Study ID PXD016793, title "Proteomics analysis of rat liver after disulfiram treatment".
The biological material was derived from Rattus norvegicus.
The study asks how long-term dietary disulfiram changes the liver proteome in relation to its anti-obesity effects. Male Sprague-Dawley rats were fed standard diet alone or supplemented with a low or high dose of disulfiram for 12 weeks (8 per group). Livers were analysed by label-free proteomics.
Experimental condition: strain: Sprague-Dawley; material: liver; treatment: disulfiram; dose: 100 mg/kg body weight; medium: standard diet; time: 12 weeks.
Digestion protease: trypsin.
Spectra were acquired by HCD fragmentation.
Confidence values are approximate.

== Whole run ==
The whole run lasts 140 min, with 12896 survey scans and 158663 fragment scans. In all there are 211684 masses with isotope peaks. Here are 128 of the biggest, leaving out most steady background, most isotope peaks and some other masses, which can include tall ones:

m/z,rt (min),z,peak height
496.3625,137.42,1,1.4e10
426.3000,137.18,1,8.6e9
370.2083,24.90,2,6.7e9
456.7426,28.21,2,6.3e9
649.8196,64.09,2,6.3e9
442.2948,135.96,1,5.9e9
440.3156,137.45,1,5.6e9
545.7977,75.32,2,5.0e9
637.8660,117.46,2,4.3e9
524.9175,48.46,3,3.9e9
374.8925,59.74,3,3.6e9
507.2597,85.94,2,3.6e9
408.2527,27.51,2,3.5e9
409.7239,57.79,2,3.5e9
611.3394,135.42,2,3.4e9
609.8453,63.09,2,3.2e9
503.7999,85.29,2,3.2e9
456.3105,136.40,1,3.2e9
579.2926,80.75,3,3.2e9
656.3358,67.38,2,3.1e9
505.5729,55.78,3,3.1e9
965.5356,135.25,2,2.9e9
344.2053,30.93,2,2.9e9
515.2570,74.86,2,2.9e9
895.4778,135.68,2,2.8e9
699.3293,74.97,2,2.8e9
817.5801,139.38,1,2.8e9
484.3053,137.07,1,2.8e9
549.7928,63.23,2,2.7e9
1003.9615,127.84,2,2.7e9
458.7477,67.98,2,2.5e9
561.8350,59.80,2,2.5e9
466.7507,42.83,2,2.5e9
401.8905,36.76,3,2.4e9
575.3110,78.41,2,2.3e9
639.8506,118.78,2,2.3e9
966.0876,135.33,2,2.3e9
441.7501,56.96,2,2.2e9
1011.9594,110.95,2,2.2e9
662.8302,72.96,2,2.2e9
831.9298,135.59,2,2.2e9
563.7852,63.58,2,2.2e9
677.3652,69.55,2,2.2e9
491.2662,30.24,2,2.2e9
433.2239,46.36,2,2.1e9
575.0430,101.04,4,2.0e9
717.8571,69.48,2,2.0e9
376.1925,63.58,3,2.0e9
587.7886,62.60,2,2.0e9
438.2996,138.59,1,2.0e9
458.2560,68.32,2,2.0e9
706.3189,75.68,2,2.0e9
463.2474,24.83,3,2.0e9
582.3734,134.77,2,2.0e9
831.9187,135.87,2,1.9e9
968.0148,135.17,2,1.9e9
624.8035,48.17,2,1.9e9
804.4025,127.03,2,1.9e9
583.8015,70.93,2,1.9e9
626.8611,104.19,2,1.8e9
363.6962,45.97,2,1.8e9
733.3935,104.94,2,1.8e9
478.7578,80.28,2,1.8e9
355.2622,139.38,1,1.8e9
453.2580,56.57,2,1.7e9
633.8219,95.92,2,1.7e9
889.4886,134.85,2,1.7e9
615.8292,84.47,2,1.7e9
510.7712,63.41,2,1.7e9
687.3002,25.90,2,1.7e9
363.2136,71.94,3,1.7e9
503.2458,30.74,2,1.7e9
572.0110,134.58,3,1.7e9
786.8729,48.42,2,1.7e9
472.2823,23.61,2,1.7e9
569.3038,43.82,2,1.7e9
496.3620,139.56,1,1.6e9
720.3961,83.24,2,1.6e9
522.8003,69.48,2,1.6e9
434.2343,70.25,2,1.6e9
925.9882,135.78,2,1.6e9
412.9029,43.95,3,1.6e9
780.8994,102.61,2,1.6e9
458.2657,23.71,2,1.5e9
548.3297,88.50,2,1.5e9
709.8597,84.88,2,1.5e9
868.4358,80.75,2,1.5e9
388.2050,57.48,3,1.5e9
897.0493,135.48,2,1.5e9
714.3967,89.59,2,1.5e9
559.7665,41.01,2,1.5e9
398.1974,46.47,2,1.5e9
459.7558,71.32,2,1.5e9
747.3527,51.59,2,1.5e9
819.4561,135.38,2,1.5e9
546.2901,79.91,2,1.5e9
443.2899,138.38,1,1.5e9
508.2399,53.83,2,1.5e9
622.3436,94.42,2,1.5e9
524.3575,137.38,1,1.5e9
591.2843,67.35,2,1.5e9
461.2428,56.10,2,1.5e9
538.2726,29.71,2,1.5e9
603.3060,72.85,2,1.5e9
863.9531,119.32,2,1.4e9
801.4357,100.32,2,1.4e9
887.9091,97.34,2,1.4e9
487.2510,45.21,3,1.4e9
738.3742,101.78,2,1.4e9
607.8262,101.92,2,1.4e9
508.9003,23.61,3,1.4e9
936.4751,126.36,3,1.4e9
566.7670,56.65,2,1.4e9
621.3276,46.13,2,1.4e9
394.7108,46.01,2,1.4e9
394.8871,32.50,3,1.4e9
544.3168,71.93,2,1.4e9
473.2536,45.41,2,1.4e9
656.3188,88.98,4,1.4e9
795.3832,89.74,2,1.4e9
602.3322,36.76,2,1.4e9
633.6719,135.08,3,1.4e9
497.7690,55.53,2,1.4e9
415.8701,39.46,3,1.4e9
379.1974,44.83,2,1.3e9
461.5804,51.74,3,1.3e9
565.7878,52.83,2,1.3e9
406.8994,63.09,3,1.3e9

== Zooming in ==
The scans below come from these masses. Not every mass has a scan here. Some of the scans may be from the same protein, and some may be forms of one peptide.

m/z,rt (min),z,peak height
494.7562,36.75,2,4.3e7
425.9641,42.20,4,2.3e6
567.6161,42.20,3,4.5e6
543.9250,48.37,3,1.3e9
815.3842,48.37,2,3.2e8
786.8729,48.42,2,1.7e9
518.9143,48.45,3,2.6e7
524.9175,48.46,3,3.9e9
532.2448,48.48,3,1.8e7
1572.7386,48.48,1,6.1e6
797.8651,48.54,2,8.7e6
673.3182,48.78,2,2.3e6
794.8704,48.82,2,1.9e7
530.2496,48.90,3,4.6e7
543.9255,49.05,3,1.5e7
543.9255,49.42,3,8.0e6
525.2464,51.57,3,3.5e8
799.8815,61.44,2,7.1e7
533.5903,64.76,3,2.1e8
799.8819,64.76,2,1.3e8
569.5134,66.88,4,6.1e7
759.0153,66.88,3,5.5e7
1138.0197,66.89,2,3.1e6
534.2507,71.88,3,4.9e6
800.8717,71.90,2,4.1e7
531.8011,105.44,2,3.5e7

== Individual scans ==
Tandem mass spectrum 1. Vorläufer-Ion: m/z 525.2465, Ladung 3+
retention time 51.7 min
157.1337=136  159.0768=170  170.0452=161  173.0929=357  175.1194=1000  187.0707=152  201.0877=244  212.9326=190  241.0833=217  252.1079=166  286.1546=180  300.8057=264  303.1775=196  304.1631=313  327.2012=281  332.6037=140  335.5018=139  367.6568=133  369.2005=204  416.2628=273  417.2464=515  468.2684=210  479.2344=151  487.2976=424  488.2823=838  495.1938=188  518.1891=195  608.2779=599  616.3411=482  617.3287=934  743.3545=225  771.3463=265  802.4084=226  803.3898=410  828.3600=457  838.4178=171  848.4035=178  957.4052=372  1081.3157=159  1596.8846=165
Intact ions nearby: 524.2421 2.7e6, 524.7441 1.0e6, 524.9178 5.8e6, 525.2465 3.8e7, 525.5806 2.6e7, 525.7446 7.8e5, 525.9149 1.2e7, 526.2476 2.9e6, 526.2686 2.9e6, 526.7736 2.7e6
Match: IGGHGGEYGEEALQ[Deamidated]R
Certainty: medium
Source protein: Hemoglobin subunit alpha-1/2 (Hba1, P01946) (or a close relative), if the peptide is right
Identified fragments:
159.0768 int GE-CO
173.0929 int EA-CO
175.1194 y1
187.0707 int GE
201.0877 int EA
252.1079 int GGH
304.1631 y2
417.2464 y3
479.2344 b6
488.2823 y4
608.2779 b7
617.3287 y5
771.3463 b8
803.3898 y7
828.3600 b9
957.4052 b10

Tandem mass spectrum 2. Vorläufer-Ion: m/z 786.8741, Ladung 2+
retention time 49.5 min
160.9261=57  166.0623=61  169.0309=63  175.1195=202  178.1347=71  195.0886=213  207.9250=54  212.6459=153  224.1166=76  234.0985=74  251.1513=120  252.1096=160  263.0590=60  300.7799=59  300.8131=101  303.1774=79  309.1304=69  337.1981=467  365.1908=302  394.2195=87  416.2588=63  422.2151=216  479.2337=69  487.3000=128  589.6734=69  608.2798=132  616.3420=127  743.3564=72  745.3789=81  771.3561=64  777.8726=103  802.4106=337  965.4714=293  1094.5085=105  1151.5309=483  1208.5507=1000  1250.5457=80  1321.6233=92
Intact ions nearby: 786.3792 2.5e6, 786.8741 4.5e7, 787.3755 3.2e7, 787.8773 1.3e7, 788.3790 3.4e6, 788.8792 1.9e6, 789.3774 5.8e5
Match: IGGHGGEYGEEALQR
Certainty: high
Source protein: Hemoglobin subunit alpha-1/2 (Hba1, P01946) (or a close relative)
Identified fragments:
175.1195 y1
195.0886 int GH
252.1096 int GGH
303.1774 y2
309.1304 int GGHG
337.1981 a4
365.1908 b4
394.2195 a5
416.2588 y3
422.2151 b5
479.2337 b6
487.3000 y4
608.2798 b7
616.3420 y5
745.3789 y6
771.3561 b8
777.8726 prec-H2O^2+
802.4106 y7
965.4714 y8
1094.5085 y9
1151.5309 y10
1208.5507 y11

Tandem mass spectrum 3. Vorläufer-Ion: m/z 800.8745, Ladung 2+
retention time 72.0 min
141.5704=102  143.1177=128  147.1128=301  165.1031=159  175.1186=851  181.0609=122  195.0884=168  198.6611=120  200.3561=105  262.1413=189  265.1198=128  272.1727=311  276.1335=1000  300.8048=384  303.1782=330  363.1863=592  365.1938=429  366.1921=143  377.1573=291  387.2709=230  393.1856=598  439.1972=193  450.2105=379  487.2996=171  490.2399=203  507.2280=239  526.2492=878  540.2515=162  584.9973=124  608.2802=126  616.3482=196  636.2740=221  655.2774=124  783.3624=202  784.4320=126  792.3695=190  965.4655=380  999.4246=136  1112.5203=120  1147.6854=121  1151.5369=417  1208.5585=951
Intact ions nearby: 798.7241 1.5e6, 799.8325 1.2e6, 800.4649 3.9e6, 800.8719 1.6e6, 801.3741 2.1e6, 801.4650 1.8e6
Against scan 2, this peptide measures about 28.00 Da heavier. Recurring here: that scan's y1, y2, y4, y5, y8, y10 and y11. Moved by the same mass: that scan's b4 to 393.1856, b5 to 450.2105, b6 to 507.2280, b7 to 636.2740.
Match: [Formyl]-IGGHGGEYGEEALQR
Certainty: fairly high
Source protein: Hemoglobin subunit alpha-1/2 (Hba1, P01946) (or a close relative)
Identified fragments:
175.1186 y1
303.1782 y2
365.1938 a4
393.1856 b4
450.2105 b5
487.2996 y4
507.2280 b6
608.2802 a7
616.3482 y5
636.2740 b7
965.4655 y8
1151.5369 y10
1208.5585 y11

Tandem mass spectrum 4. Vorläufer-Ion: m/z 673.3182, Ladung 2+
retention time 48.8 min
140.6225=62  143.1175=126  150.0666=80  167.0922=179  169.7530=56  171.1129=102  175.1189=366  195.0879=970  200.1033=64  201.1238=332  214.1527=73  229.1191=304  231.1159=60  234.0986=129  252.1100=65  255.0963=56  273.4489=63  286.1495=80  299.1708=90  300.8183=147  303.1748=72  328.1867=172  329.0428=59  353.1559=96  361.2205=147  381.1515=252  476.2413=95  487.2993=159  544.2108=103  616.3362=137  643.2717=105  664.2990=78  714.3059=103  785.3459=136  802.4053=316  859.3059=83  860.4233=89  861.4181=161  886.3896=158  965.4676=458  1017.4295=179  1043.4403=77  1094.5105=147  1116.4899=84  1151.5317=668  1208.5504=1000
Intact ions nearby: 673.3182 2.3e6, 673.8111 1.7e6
Relative to scan 2, this peptide measures about 227.11 Da lighter. Shared peaks include scan 2's y2, y4, y5, y7, y8, y9, y10 and y11.
Match: HGGEYGEEALQR
Certainty: fairly high
Source protein: Hemoglobin subunit alpha-1/2 (Hba1, P01946) (or a close relative)
Identified fragments:
167.0922 a2
175.1189 y1
195.0879 b2
234.0986 b3-H2O
252.1100 b3
286.1495 y2-NH3
303.1748 y2
353.1559 a4
381.1515 b4
487.2993 y4
544.2108 b5
616.3362 y5
664.2990 prec-H2O^2+
802.4053 y7
965.4676 y8
1043.4403 b10
1094.5105 y9
1151.5317 y10
1208.5504 y11

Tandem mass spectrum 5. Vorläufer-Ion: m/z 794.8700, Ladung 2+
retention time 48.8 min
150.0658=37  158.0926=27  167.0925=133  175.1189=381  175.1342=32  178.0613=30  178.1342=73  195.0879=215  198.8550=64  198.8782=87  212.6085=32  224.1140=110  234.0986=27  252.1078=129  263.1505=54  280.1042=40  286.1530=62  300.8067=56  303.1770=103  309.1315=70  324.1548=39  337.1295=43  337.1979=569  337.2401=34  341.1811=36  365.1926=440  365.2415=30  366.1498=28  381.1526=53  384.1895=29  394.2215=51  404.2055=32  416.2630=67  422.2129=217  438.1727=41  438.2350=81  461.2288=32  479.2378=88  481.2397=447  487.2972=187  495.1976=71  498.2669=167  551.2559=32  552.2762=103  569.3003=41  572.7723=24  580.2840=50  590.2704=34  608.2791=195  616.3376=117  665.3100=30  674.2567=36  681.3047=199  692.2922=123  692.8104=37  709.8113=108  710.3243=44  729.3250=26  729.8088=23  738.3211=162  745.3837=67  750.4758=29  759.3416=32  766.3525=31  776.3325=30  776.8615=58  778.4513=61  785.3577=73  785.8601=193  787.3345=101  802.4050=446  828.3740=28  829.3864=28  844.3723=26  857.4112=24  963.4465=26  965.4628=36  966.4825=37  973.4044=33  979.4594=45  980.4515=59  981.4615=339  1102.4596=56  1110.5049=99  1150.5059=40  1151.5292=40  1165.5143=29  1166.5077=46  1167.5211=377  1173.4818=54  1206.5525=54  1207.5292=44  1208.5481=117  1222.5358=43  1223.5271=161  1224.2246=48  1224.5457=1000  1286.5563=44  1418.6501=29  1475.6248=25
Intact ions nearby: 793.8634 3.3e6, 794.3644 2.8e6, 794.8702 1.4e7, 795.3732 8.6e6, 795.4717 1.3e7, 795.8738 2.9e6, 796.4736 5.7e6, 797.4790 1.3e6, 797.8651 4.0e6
Match: no confident match

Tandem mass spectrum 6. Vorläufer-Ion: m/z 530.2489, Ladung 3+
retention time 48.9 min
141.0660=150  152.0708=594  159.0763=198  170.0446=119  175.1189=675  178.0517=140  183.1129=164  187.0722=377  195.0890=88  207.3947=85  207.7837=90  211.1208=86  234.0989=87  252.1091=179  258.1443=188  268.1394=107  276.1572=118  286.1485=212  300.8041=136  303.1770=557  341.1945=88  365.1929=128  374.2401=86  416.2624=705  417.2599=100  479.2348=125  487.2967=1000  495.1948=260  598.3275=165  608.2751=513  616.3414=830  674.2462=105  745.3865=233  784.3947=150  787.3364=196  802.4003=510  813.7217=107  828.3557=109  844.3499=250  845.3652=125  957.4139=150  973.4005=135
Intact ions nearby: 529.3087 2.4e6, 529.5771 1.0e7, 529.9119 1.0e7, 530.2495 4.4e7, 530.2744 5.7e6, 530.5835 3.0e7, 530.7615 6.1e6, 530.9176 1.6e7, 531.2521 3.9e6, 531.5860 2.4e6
Match: unidentified

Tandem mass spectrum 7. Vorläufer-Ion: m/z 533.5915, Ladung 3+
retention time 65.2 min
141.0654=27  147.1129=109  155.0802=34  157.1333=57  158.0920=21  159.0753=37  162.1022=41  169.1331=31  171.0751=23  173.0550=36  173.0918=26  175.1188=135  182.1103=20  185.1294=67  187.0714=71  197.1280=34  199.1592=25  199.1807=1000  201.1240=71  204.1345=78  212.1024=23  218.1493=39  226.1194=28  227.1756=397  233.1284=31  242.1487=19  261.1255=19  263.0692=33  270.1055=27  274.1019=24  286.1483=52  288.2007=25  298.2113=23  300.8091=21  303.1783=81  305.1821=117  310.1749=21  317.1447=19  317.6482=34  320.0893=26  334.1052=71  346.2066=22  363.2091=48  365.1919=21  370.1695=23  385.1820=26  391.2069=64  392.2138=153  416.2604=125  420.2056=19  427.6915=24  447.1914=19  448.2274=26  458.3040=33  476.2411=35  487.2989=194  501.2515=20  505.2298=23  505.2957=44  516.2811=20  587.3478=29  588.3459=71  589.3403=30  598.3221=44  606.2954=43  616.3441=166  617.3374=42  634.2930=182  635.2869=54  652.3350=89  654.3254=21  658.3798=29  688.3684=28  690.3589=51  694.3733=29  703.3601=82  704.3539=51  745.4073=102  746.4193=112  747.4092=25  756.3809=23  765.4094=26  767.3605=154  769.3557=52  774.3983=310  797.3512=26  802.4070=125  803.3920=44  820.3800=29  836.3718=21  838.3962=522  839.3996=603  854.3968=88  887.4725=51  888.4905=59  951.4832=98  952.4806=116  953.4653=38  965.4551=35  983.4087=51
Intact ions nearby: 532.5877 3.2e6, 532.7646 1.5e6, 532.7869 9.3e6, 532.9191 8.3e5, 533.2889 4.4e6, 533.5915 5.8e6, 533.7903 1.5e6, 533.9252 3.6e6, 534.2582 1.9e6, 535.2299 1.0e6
Relative to scan 2, the neutral mass is about 26.02 Da heavier. The peaks in common include scan 2's y1, y2, y3, y4, y5, y7 and y8. Shifted by that mass: that scan's b4 to 391.2069, b5 to 448.2274, b7 to 634.2930.
Match: [Delta:H(2)C(2)]-IGGHGGEYGEEALQR
Certainty: fairly high
Source protein: Hemoglobin subunit alpha-1/2 (Hba1, P01946) (or a close relative)
Identified fragments:
158.0920 y1-NH3
169.1331 a2
175.1188 y1
197.1280 b2
286.1483 y2-NH3
303.1783 y2
317.6482 b7^2+
391.2069 b4
416.2604 y3
427.6915 b9^2+
448.2274 b5
487.2989 y4
598.3221 y5-H2O
606.2954 a7
616.3441 y5
634.2930 b7
769.3557 a8
797.3512 b8
802.4070 y7
836.3718 b9-H2O
965.4551 y8
983.4087 b10

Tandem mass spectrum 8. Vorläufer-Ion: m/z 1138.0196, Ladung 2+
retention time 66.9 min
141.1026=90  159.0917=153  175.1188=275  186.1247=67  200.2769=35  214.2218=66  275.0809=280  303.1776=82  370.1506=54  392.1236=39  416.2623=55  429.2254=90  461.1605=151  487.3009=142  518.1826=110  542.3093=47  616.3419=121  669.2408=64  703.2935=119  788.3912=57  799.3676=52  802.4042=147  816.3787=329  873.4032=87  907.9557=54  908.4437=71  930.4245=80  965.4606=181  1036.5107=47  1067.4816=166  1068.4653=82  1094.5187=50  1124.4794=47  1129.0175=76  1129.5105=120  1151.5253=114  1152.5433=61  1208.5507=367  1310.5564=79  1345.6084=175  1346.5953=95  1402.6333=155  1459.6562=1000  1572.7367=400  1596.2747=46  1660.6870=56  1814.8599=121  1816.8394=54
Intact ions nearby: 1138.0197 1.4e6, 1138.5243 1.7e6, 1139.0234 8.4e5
Compared with scan 2, the neutral mass is about 702.29 Da heavier. The peaks in common include scan 2's y3, y4, y5, y7, y8, y9, y10 and y11. Shifted by that mass: scan 2's b4 to 1067.4816 (b9 here), b7 to 1310.5564 (b12 here).
Match: NC[Carbamidomethyl]WGK[Carbamidomethyl]IGGHGGEYGEEALQR
Certainty: fairly high
Source protein: Hemoglobin subunit alpha-1/2 (Hba1, P01946) (or a close relative)
Identified fragments:
159.0917 imm(W)
175.1188 y1
275.0809 b2
303.1776 y2
416.2623 y3
429.2254 int WGK[Carbamidomethyl]
461.1605 b3
487.3009 y4
518.1826 b4
542.3093 int WGK[Carbamidomethyl]I
616.3419 y5
703.2935 b5
788.3912 a6
802.4042 y7
816.3787 b6
873.4032 b7
930.4245 b8
965.4606 y8
1067.4816 b9
1094.5187 y9
1129.0175 prec-H2O^2+
1129.5105 prec-NH3^2+
1151.5253 y10
1208.5507 y11
1310.5564 b12
1345.6084 y12
1402.6333 y13
1459.6562 y14
1572.7367 y15
1814.8599 y17

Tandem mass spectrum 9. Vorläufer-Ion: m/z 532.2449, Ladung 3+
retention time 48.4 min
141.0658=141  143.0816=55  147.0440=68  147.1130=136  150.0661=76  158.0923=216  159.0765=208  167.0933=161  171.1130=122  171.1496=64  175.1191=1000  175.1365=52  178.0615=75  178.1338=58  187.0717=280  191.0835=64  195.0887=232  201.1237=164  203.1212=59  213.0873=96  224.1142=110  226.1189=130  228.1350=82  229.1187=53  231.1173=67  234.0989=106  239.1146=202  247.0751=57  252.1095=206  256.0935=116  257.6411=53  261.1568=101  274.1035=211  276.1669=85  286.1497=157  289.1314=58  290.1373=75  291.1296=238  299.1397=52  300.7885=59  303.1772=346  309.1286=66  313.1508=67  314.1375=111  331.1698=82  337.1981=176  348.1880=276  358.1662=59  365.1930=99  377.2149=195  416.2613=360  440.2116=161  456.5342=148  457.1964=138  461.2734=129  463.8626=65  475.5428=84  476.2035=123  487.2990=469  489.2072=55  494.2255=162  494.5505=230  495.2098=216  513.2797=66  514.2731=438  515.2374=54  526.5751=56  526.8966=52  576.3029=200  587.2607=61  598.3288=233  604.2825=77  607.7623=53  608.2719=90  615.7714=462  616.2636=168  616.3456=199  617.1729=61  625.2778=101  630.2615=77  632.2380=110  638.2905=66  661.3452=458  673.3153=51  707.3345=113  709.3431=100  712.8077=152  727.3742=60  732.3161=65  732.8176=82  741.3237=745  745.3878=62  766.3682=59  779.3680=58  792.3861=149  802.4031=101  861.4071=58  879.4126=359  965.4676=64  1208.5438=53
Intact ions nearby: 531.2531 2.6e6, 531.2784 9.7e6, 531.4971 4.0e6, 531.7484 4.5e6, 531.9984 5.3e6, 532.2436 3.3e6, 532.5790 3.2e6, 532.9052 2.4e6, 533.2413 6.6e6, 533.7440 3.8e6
Against scan 2, this peptide measures about 21.98 Da heavier. Recurring here: scan 2's y1, y2, y3, y4, y5, y6, y7 and y8. Shifted by that mass: that scan's b7 to 630.2615.
Match: IGGHGGEYGEEALQR and a sodium ion in place of a proton (+21.982 Da), position not fixed by the fragments
Certainty: fairly high
Source protein: Hemoglobin subunit alpha-1/2 (Hba1, P01946) (or a close relative)
Identified fragments:
158.0923 y1-NH3
171.1130 b2
175.1191 y1
228.1350 b3
231.1173 b6-H2O^2+
252.1095 int GGH
286.1497 y2-NH3
303.1772 y2
309.1286 int GGHG
337.1981 a4
365.1930 b4
416.2613 y3
456.5342 y12^3+
475.5428 y13^3+
487.2990 y4
494.5505 y14^3+
526.5751 prec-NH3^3+
587.2607 y10^2+
598.3288 y5-H2O
615.7714 y11^2+
616.3456 y5
630.2615 b7
712.8077 y13^2+
727.3742 y6-H2O
732.3161 y14-H2O^2+
732.8176 y14-H2O^2+ iso1
741.3237 y14^2+
745.3878 y6
802.4031 y7
965.4676 y8

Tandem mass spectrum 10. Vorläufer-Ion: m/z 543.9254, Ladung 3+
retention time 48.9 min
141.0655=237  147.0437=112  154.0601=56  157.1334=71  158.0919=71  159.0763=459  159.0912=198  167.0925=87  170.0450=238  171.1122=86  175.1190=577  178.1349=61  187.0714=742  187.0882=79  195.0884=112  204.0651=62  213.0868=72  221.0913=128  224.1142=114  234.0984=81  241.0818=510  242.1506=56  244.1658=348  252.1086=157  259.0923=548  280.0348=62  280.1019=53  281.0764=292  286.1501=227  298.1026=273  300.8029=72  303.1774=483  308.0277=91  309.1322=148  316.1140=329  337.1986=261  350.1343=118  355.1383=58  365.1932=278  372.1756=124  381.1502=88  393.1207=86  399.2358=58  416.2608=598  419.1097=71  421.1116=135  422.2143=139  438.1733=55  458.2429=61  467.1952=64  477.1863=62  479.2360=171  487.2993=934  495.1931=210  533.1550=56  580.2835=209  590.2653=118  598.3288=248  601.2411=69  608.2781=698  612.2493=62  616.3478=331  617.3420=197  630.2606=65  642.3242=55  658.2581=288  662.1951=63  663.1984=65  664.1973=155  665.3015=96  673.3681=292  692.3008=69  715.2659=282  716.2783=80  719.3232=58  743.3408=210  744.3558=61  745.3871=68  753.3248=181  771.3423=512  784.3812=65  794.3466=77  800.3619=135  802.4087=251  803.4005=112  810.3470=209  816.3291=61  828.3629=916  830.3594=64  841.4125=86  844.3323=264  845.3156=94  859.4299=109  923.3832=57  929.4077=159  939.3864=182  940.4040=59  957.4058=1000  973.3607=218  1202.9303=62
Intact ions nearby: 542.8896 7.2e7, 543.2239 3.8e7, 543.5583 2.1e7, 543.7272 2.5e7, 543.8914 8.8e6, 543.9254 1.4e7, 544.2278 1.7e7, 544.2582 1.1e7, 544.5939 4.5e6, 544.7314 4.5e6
Match: IGGHGGEYGE[Carbamidomethyl]EALQR
Certainty: low
Other possibilities: IGGHGGEYGEE[Carbamidomethyl]ALQR [very low]
Same sequence; the site is what is uncertain.
Source protein: Hemoglobin subunit alpha-1/2 (Hba1, P01946) (or a close relative), if the peptide is right
Identified fragments for the leading candidate:
158.0919 y1-NH3
171.1122 b2
175.1190 y1
252.1086 int GGH
286.1501 y2-NH3
303.1774 y2
309.1322 int GGHG
337.1986 a4
350.1343 int GEY
365.1932 b4
381.1502 int HGGE
399.2358 y3-NH3
416.2608 y3
422.2143 b5
479.2360 b6
487.2993 y4
580.2835 a7
590.2653 b7-H2O
598.3288 y5-H2O
608.2781 b7
719.3232 b14-H2O^2+
753.3248 b8-H2O
771.3423 b8
802.4087 y6
810.3470 b9-H2O
828.3629 b9
841.4125 y7-H2O
859.4299 y7

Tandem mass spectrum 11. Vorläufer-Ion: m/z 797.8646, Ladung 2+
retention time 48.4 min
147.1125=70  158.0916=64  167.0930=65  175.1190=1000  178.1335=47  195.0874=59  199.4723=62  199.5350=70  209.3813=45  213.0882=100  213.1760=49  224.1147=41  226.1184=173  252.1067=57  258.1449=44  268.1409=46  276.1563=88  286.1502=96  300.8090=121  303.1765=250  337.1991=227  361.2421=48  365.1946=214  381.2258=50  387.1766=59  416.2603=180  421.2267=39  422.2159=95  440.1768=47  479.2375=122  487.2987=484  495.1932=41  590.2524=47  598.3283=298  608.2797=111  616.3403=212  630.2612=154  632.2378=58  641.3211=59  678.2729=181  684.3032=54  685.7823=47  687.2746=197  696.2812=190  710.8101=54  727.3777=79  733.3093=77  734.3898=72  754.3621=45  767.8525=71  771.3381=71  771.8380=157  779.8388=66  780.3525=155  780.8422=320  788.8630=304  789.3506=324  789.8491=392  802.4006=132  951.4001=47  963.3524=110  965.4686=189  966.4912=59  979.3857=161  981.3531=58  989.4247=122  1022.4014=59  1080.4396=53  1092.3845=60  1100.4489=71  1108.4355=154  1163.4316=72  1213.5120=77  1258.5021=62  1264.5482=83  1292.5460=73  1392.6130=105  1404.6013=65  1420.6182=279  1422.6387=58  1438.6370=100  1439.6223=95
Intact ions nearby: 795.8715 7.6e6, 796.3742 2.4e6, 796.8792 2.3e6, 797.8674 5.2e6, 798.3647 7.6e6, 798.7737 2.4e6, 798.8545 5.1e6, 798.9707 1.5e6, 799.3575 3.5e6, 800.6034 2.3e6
The same neutral mass as scan 9, at another charge and at about the same time. Shared peaks include that scan's b7, y1, y2, y3, y4, y5, y7 and y8.
Match: IGGHGGEYGEEALQR with a sodium ion in place of a proton (+21.982 Da); the site is not settled
Certainty: fairly high
Source protein: Hemoglobin subunit alpha-1/2 (Hba1, P01946) (or a close relative)
Identified fragments:
158.0916 y1-NH3
167.0930 int GH-CO
175.1190 y1
195.0874 int GH
286.1502 y2-NH3
303.1765 y2
337.1991 a4
365.1946 b4
416.2603 y3
422.2159 b5
479.2375 b6
487.2987 y4
598.3283 y5-H2O
616.3403 y5
630.2612 b7
684.3032 y12^2+
710.8101 b14^2+
727.3777 y6-H2O
788.8630 prec-H2O^2+
789.3506 prec-NH3^2+
789.8491 prec-NH3^2+ iso1
802.4006 y7
951.4001 a10
965.4686 y8
979.3857 b10
1080.4396 a11
1108.4355 b11
1213.5120 y11-NH3
1292.5460 b13
1392.6130 a14
1420.6182 b14

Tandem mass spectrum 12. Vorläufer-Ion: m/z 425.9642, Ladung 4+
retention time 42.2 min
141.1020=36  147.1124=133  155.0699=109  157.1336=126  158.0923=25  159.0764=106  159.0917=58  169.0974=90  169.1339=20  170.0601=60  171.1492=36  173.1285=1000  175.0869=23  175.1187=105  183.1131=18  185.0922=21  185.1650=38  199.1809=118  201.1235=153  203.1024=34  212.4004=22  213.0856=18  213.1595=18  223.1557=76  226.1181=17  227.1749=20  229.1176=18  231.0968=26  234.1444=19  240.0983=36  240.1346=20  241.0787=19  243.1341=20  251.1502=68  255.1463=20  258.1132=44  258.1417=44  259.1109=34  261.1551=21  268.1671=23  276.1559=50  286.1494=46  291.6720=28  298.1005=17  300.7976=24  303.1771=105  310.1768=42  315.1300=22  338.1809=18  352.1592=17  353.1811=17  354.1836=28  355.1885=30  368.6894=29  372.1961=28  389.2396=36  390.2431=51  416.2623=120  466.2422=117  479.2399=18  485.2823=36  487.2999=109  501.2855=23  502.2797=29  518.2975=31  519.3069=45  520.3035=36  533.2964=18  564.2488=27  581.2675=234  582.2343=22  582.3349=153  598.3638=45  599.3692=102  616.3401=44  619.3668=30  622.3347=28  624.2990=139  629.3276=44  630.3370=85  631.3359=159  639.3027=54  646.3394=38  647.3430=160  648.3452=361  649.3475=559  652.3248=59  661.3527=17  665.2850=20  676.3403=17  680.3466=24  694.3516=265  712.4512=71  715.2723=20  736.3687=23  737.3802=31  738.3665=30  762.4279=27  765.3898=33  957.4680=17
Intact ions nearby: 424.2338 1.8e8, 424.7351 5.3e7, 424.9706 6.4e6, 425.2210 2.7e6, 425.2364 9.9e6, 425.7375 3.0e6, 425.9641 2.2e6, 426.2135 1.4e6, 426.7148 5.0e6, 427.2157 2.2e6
Compared with scan 2, this peptide measures about 128.09 Da heavier. Recurring here: that scan's y1, y2, y3, y4 and y5. Moved by the same mass: that scan's b7 to 736.3687 (b8 here).
Match: KIGGHGGEYGEEALQR
Certainty: fairly high
Source protein: Hemoglobin subunit alpha-1/2 (Hba1, P01946) (or a close relative)
Identified fragments:
141.1020 b3-H2O^2+
158.0923 y1-NH3
175.1187 y1
286.1494 y2-NH3
303.1771 y2
368.6894 b8^2+
416.2623 y3
487.2999 y4
616.3401 y5
736.3687 b8

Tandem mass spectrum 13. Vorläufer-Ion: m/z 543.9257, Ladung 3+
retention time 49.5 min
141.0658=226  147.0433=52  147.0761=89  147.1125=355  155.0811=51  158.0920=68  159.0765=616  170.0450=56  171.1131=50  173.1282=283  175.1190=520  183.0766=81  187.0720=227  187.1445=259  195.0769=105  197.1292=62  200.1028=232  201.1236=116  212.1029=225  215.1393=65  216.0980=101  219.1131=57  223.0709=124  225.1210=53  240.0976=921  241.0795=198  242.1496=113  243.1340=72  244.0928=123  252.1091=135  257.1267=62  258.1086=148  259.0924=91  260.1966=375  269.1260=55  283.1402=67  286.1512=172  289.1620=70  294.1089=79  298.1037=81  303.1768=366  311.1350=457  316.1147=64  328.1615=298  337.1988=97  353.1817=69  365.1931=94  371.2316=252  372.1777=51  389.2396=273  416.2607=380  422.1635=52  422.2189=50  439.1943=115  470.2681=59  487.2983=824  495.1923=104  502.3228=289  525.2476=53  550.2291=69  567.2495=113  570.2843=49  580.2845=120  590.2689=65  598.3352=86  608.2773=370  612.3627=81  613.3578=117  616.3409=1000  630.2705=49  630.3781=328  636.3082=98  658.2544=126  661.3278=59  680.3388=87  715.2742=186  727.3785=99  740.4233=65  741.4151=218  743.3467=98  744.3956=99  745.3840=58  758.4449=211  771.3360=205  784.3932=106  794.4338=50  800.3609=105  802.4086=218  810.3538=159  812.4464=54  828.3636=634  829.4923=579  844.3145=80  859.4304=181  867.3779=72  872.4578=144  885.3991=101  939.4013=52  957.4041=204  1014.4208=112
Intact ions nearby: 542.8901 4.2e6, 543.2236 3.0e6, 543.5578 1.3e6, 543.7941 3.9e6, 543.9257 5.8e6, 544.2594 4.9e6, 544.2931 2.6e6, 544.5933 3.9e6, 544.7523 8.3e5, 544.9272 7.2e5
Against scan 2, the neutral mass is about 57.02 Da heavier. Recurring here: scan 2's b4, b5, b7, y1, y2, y3, y4 and y5. Shifted by that mass: that scan's b8 to 828.3636 (b9 here), y6 to 802.4086, y7 to 859.4304.
Match: IGGHGGEYGE[Carbamidomethyl]EALQR
Certainty: medium
Source protein: Hemoglobin subunit alpha-1/2 (Hba1, P01946) (or a close relative), if the peptide is right
Identified fragments:
158.0920 y1-NH3
171.1131 b2
175.1190 y1
244.0928 int GGE
252.1091 int GGH
286.1512 y2-NH3
303.1768 y2
337.1988 a4
365.1931 b4
416.2607 y3
422.2189 b5
470.2681 y4-NH3
487.2983 y4
580.2845 a7
590.2689 b7-H2O
598.3352 y5-H2O
608.2773 b7
616.3409 y5
743.3467 a8
771.3360 b8
784.3932 y6-H2O
802.4086 y6
810.3538 b9-H2O
828.3636 b9
859.4304 y7
1014.4208 b10

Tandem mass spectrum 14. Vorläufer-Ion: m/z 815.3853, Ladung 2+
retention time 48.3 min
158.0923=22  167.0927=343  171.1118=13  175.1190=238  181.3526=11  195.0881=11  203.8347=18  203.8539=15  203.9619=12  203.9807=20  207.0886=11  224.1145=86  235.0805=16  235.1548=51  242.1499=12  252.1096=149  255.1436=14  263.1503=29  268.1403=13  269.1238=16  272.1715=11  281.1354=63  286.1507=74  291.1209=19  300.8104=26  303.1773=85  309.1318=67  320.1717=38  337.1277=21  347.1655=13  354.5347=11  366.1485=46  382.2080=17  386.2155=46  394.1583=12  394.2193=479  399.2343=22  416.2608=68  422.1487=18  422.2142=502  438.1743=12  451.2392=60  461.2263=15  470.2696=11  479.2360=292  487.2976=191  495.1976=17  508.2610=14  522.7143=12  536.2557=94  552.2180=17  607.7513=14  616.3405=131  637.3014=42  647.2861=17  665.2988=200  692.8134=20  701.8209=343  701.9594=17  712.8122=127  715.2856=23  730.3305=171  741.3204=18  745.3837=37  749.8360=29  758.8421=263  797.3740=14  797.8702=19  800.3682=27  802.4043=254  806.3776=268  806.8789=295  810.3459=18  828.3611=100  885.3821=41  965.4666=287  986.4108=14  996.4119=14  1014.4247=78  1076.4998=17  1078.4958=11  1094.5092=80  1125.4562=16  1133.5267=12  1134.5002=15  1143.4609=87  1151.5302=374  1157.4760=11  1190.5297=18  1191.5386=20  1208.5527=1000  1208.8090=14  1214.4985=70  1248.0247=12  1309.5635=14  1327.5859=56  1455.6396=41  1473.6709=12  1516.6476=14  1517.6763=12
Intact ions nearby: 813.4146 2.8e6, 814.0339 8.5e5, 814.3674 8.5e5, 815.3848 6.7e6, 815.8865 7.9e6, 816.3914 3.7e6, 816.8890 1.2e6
Against scan 2, this peptide measures about 57.02 Da heavier. Recurring here: scan 2's y4, y5, y6, y7, y8, y9, y10 and y11. Moved by the same mass: that scan's b4 to 422.2142, b5 to 479.2360, b6 to 536.2557, b7 to 665.2988, b8 to 828.3611.
Match: IGGH[Carbamidomethyl]GGEYGEEALQR
Certainty: fairly high
Source protein: Hemoglobin subunit alpha-1/2 (Hba1, P01946) (or a close relative)
Identified fragments:
158.0923 y1-NH3
171.1118 b2
175.1190 y1
224.1145 int GH[Carbamidomethyl]-CO
242.1499 int LQ
252.1096 int GH[Carbamidomethyl]
286.1507 y2-NH3
303.1773 y2
309.1318 int GGH[Carbamidomethyl]
366.1485 int GGH[Carbamidomethyl]G
394.2193 a4
399.2343 y3-NH3
416.2608 y3
422.2142 b4
438.1743 int H[Carbamidomethyl]GGE
451.2392 a5
461.2263 b5-H2O
470.2696 y4-NH3
479.2360 b5
487.2976 y4
508.2610 a6
536.2557 b6
607.7513 b12^2+
616.3405 y5
637.3014 a7
647.2861 b7-H2O
665.2988 b7
692.8134 y12-H2O^2+
701.8209 y12^2+
730.3305 y13^2+
745.3837 y6
749.8360 y14-H2O^2+
758.8421 y14^2+
800.3682 a8
802.4043 y7
806.3776 prec-H2O^2+
806.8789 prec-H2O^2+ iso1
810.3459 b8-H2O
828.3611 b8
885.3821 b9
965.4666 y8
996.4119 b10-H2O
1014.4247 b10
1076.4998 y9-H2O
1094.5092 y9
1125.4562 b11-H2O
1133.5267 y10-H2O
1134.5002 y10-NH3
1143.4609 b11
1151.5302 y10
1208.5527 y11
1214.4985 b12
1327.5859 b13
1455.6396 b14

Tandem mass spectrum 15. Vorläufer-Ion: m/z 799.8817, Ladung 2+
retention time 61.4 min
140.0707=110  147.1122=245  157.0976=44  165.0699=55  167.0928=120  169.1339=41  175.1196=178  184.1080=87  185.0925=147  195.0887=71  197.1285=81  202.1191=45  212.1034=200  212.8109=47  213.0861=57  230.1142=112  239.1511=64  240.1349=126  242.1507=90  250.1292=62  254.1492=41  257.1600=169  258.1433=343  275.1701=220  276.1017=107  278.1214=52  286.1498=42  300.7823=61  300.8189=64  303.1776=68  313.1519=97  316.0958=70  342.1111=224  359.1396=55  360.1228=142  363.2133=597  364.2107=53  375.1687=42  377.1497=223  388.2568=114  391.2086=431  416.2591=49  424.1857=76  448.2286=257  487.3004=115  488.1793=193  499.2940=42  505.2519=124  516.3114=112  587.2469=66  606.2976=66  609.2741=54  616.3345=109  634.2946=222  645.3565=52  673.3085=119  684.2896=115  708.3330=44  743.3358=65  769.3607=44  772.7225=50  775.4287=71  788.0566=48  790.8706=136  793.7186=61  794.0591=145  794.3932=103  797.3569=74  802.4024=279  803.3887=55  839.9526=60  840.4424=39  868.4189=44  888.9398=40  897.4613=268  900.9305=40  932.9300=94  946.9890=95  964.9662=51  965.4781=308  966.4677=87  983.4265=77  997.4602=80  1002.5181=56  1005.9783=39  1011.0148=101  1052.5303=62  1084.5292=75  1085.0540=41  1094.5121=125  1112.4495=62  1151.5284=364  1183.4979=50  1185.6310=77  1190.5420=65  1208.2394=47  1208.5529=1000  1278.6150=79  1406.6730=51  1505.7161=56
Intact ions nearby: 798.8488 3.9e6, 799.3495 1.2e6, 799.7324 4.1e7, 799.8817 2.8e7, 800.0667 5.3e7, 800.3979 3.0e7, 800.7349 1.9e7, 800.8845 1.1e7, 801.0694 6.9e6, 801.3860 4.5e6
The same neutral mass as scan 7, in a different charge state, but 4 min earlier. Recurring here: that scan's b8, b10, y1, y2, y3, y4, y5 and y7.
Match: [Delta:H(2)C(2)]-IGGHGGEYGEEALQR
Certainty: medium
Source protein: Hemoglobin subunit alpha-1/2 (Hba1, P01946) (or a close relative), if the peptide is right
Identified fragments:
169.1339 a2
175.1196 y1
197.1285 b2
254.1492 b3
286.1498 y2-NH3
303.1776 y2
363.2133 a4
391.2086 b4
416.2591 y3
448.2286 b5
487.3004 y4
505.2519 b6
606.2976 a7
616.3345 y5
634.2946 b7
673.3085 y12^2+
769.3607 a8
790.8706 prec-H2O^2+
797.3569 b8
802.4024 y7
965.4781 y8
983.4265 b10
1094.5121 y9
1112.4495 b11
1151.5284 y10
1183.4979 b12
1190.5420 y11-H2O
1208.5529 y11

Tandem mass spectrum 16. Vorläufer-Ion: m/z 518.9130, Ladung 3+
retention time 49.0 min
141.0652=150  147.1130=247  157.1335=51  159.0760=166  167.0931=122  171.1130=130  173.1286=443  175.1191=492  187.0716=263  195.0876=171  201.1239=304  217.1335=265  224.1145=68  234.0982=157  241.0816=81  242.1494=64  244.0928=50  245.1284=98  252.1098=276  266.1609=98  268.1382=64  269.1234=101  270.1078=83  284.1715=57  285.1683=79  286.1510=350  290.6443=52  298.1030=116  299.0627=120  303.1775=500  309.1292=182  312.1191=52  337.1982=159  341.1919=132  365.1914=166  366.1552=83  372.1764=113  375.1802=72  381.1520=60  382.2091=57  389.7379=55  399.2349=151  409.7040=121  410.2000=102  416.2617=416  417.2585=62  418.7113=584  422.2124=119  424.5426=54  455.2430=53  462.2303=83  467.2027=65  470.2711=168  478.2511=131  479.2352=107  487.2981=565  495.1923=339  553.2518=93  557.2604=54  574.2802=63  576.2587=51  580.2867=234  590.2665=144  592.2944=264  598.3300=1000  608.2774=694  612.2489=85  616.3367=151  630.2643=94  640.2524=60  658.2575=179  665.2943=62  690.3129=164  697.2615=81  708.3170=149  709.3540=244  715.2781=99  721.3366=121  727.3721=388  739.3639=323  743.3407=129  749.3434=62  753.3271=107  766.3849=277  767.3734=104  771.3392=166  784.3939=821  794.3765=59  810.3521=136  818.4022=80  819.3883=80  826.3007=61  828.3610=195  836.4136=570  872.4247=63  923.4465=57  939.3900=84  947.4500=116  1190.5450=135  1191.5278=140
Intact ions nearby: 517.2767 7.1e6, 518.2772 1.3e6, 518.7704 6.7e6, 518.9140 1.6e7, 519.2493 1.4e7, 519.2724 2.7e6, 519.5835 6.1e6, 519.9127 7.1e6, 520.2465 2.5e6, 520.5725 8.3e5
Compared with scan 2, this peptide measures about 18.02 Da lighter. The peaks in common include that scan's b6, b7, b8, y1, y2, y3, y4 and y5. Shifted by that mass: scan 2's y6 to 727.3721, y7 to 784.3939, y8 to 947.4500, y11 to 1190.5450.
Match: IGGHGGEYGE[Dehydrated]EALQR
Certainty: medium
Other possibilities: IGGHGGEYGEE[Dehydrated]ALQR [very low]
Same sequence; the site is what is uncertain.
Source protein: Hemoglobin subunit alpha-1/2 (Hba1, P01946) (or a close relative)
Identified fragments for the leading candidate:
159.0760 int GE-CO
167.0931 int GH-CO
171.1130 b2
175.1191 y1
187.0716 int GE
195.0876 int GH
241.0816 int E[Dehydrated]E
242.1494 int LQ
244.0928 int GGE
252.1098 int GGH
285.1683 y2-H2O
286.1510 y2-NH3
298.1030 int GE[Dehydrated]E
303.1775 y2
309.1292 int GGHG
312.1191 int E[Dehydrated]EA
337.1982 a4
365.1914 b4
381.1520 int HGGE
399.2349 y3-NH3
416.2617 y3
422.2124 b5
470.2711 y4-NH3
479.2352 b6
487.2981 y4
580.2867 a7
590.2665 b7-H2O
598.3300 y5-H2O
608.2774 b7
616.3367 y5
709.3540 y6-H2O
721.3366 y14^2+
727.3721 y6
743.3407 a8
753.3271 b8-H2O
766.3849 y7-H2O
767.3734 y7-NH3
771.3392 b8
784.3939 y7
810.3521 b9-H2O
828.3610 b9
939.3900 b10
947.4500 y8
1190.5450 y11

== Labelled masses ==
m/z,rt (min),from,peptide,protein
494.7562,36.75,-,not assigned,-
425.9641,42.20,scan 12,KIGGHGGEYGEEALQR,Hba1 (or a close relative)
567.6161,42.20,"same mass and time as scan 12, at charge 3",KIGGHGGEYGEEALQR,Hba1 (or a close relative)
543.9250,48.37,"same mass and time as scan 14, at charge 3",IGGH[Carbamidomethyl]GGEYGEEALQR,Hba1 (or a close relative)
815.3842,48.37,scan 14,IGGH[Carbamidomethyl]GGEYGEEALQR,Hba1 (or a close relative)
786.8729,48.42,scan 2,IGGHGGEYGEEALQR,Hba1 (or a close relative)
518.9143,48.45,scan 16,IGGHGGEYGE[Dehydrated]EALQR (site uncertain),Hba1 (or a close relative)
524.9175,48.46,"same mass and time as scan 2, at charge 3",IGGHGGEYGEEALQR,Hba1 (or a close relative)
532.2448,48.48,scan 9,"IGGHGGEYGEEALQR and a sodium ion in place of a proton (+21.982 Da), position not fixed by the fragments",Hba1 (or a close relative)
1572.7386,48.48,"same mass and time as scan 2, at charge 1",IGGHGGEYGEEALQR,Hba1 (or a close relative)
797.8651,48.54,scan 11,"IGGHGGEYGEEALQR and a sodium ion in place of a proton (+21.982 Da), position not fixed by the fragments",Hba1 (or a close relative)
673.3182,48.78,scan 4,HGGEYGEEALQR,Hba1 (or a close relative)
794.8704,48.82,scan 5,not assigned,-
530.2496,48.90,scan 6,not assigned,-
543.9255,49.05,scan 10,IGGHGGEYGE[Carbamidomethyl]EALQR (only a guess),"Hba1 (or a close relative), if the peptide is right"
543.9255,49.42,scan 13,IGGHGGEYGE[Carbamidomethyl]EALQR (uncertain),"Hba1 (or a close relative), if the peptide is right"
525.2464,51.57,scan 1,IGGHGGEYGEEALQ[Deamidated]R (uncertain),"Hba1 (or a close relative), if the peptide is right"
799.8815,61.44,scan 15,[Delta:H(2)C(2)]-IGGHGGEYGEEALQR (uncertain),"Hba1 (or a close relative), if the peptide is right"
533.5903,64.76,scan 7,[Delta:H(2)C(2)]-IGGHGGEYGEEALQR,Hba1 (or a close relative)
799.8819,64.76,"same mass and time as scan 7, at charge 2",[Delta:H(2)C(2)]-IGGHGGEYGEEALQR,Hba1 (or a close relative)
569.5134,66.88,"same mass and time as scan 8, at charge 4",NC[Carbamidomethyl]WGK[Carbamidomethyl]IGGHGGEYGEEALQR,Hba1 (or a close relative)
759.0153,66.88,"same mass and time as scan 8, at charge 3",NC[Carbamidomethyl]WGK[Carbamidomethyl]IGGHGGEYGEEALQR,Hba1 (or a close relative)
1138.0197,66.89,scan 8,NC[Carbamidomethyl]WGK[Carbamidomethyl]IGGHGGEYGEEALQR,Hba1 (or a close relative)
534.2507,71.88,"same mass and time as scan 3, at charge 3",[Formyl]-IGGHGGEYGEEALQR,Hba1 (or a close relative)
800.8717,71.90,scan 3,[Formyl]-IGGHGGEYGEEALQR,Hba1 (or a close relative)
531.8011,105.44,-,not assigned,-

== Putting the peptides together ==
- Scans 2, 3, 4, 7, 8, 9, 11, 12, 14 and 16: 4 peptides of Hemoglobin subunit alpha-1/2 (Hba1, P01946). These scans cover residues 13-32 of its 142 residues. Scans 1, 10, 13 and 15 may belong here too.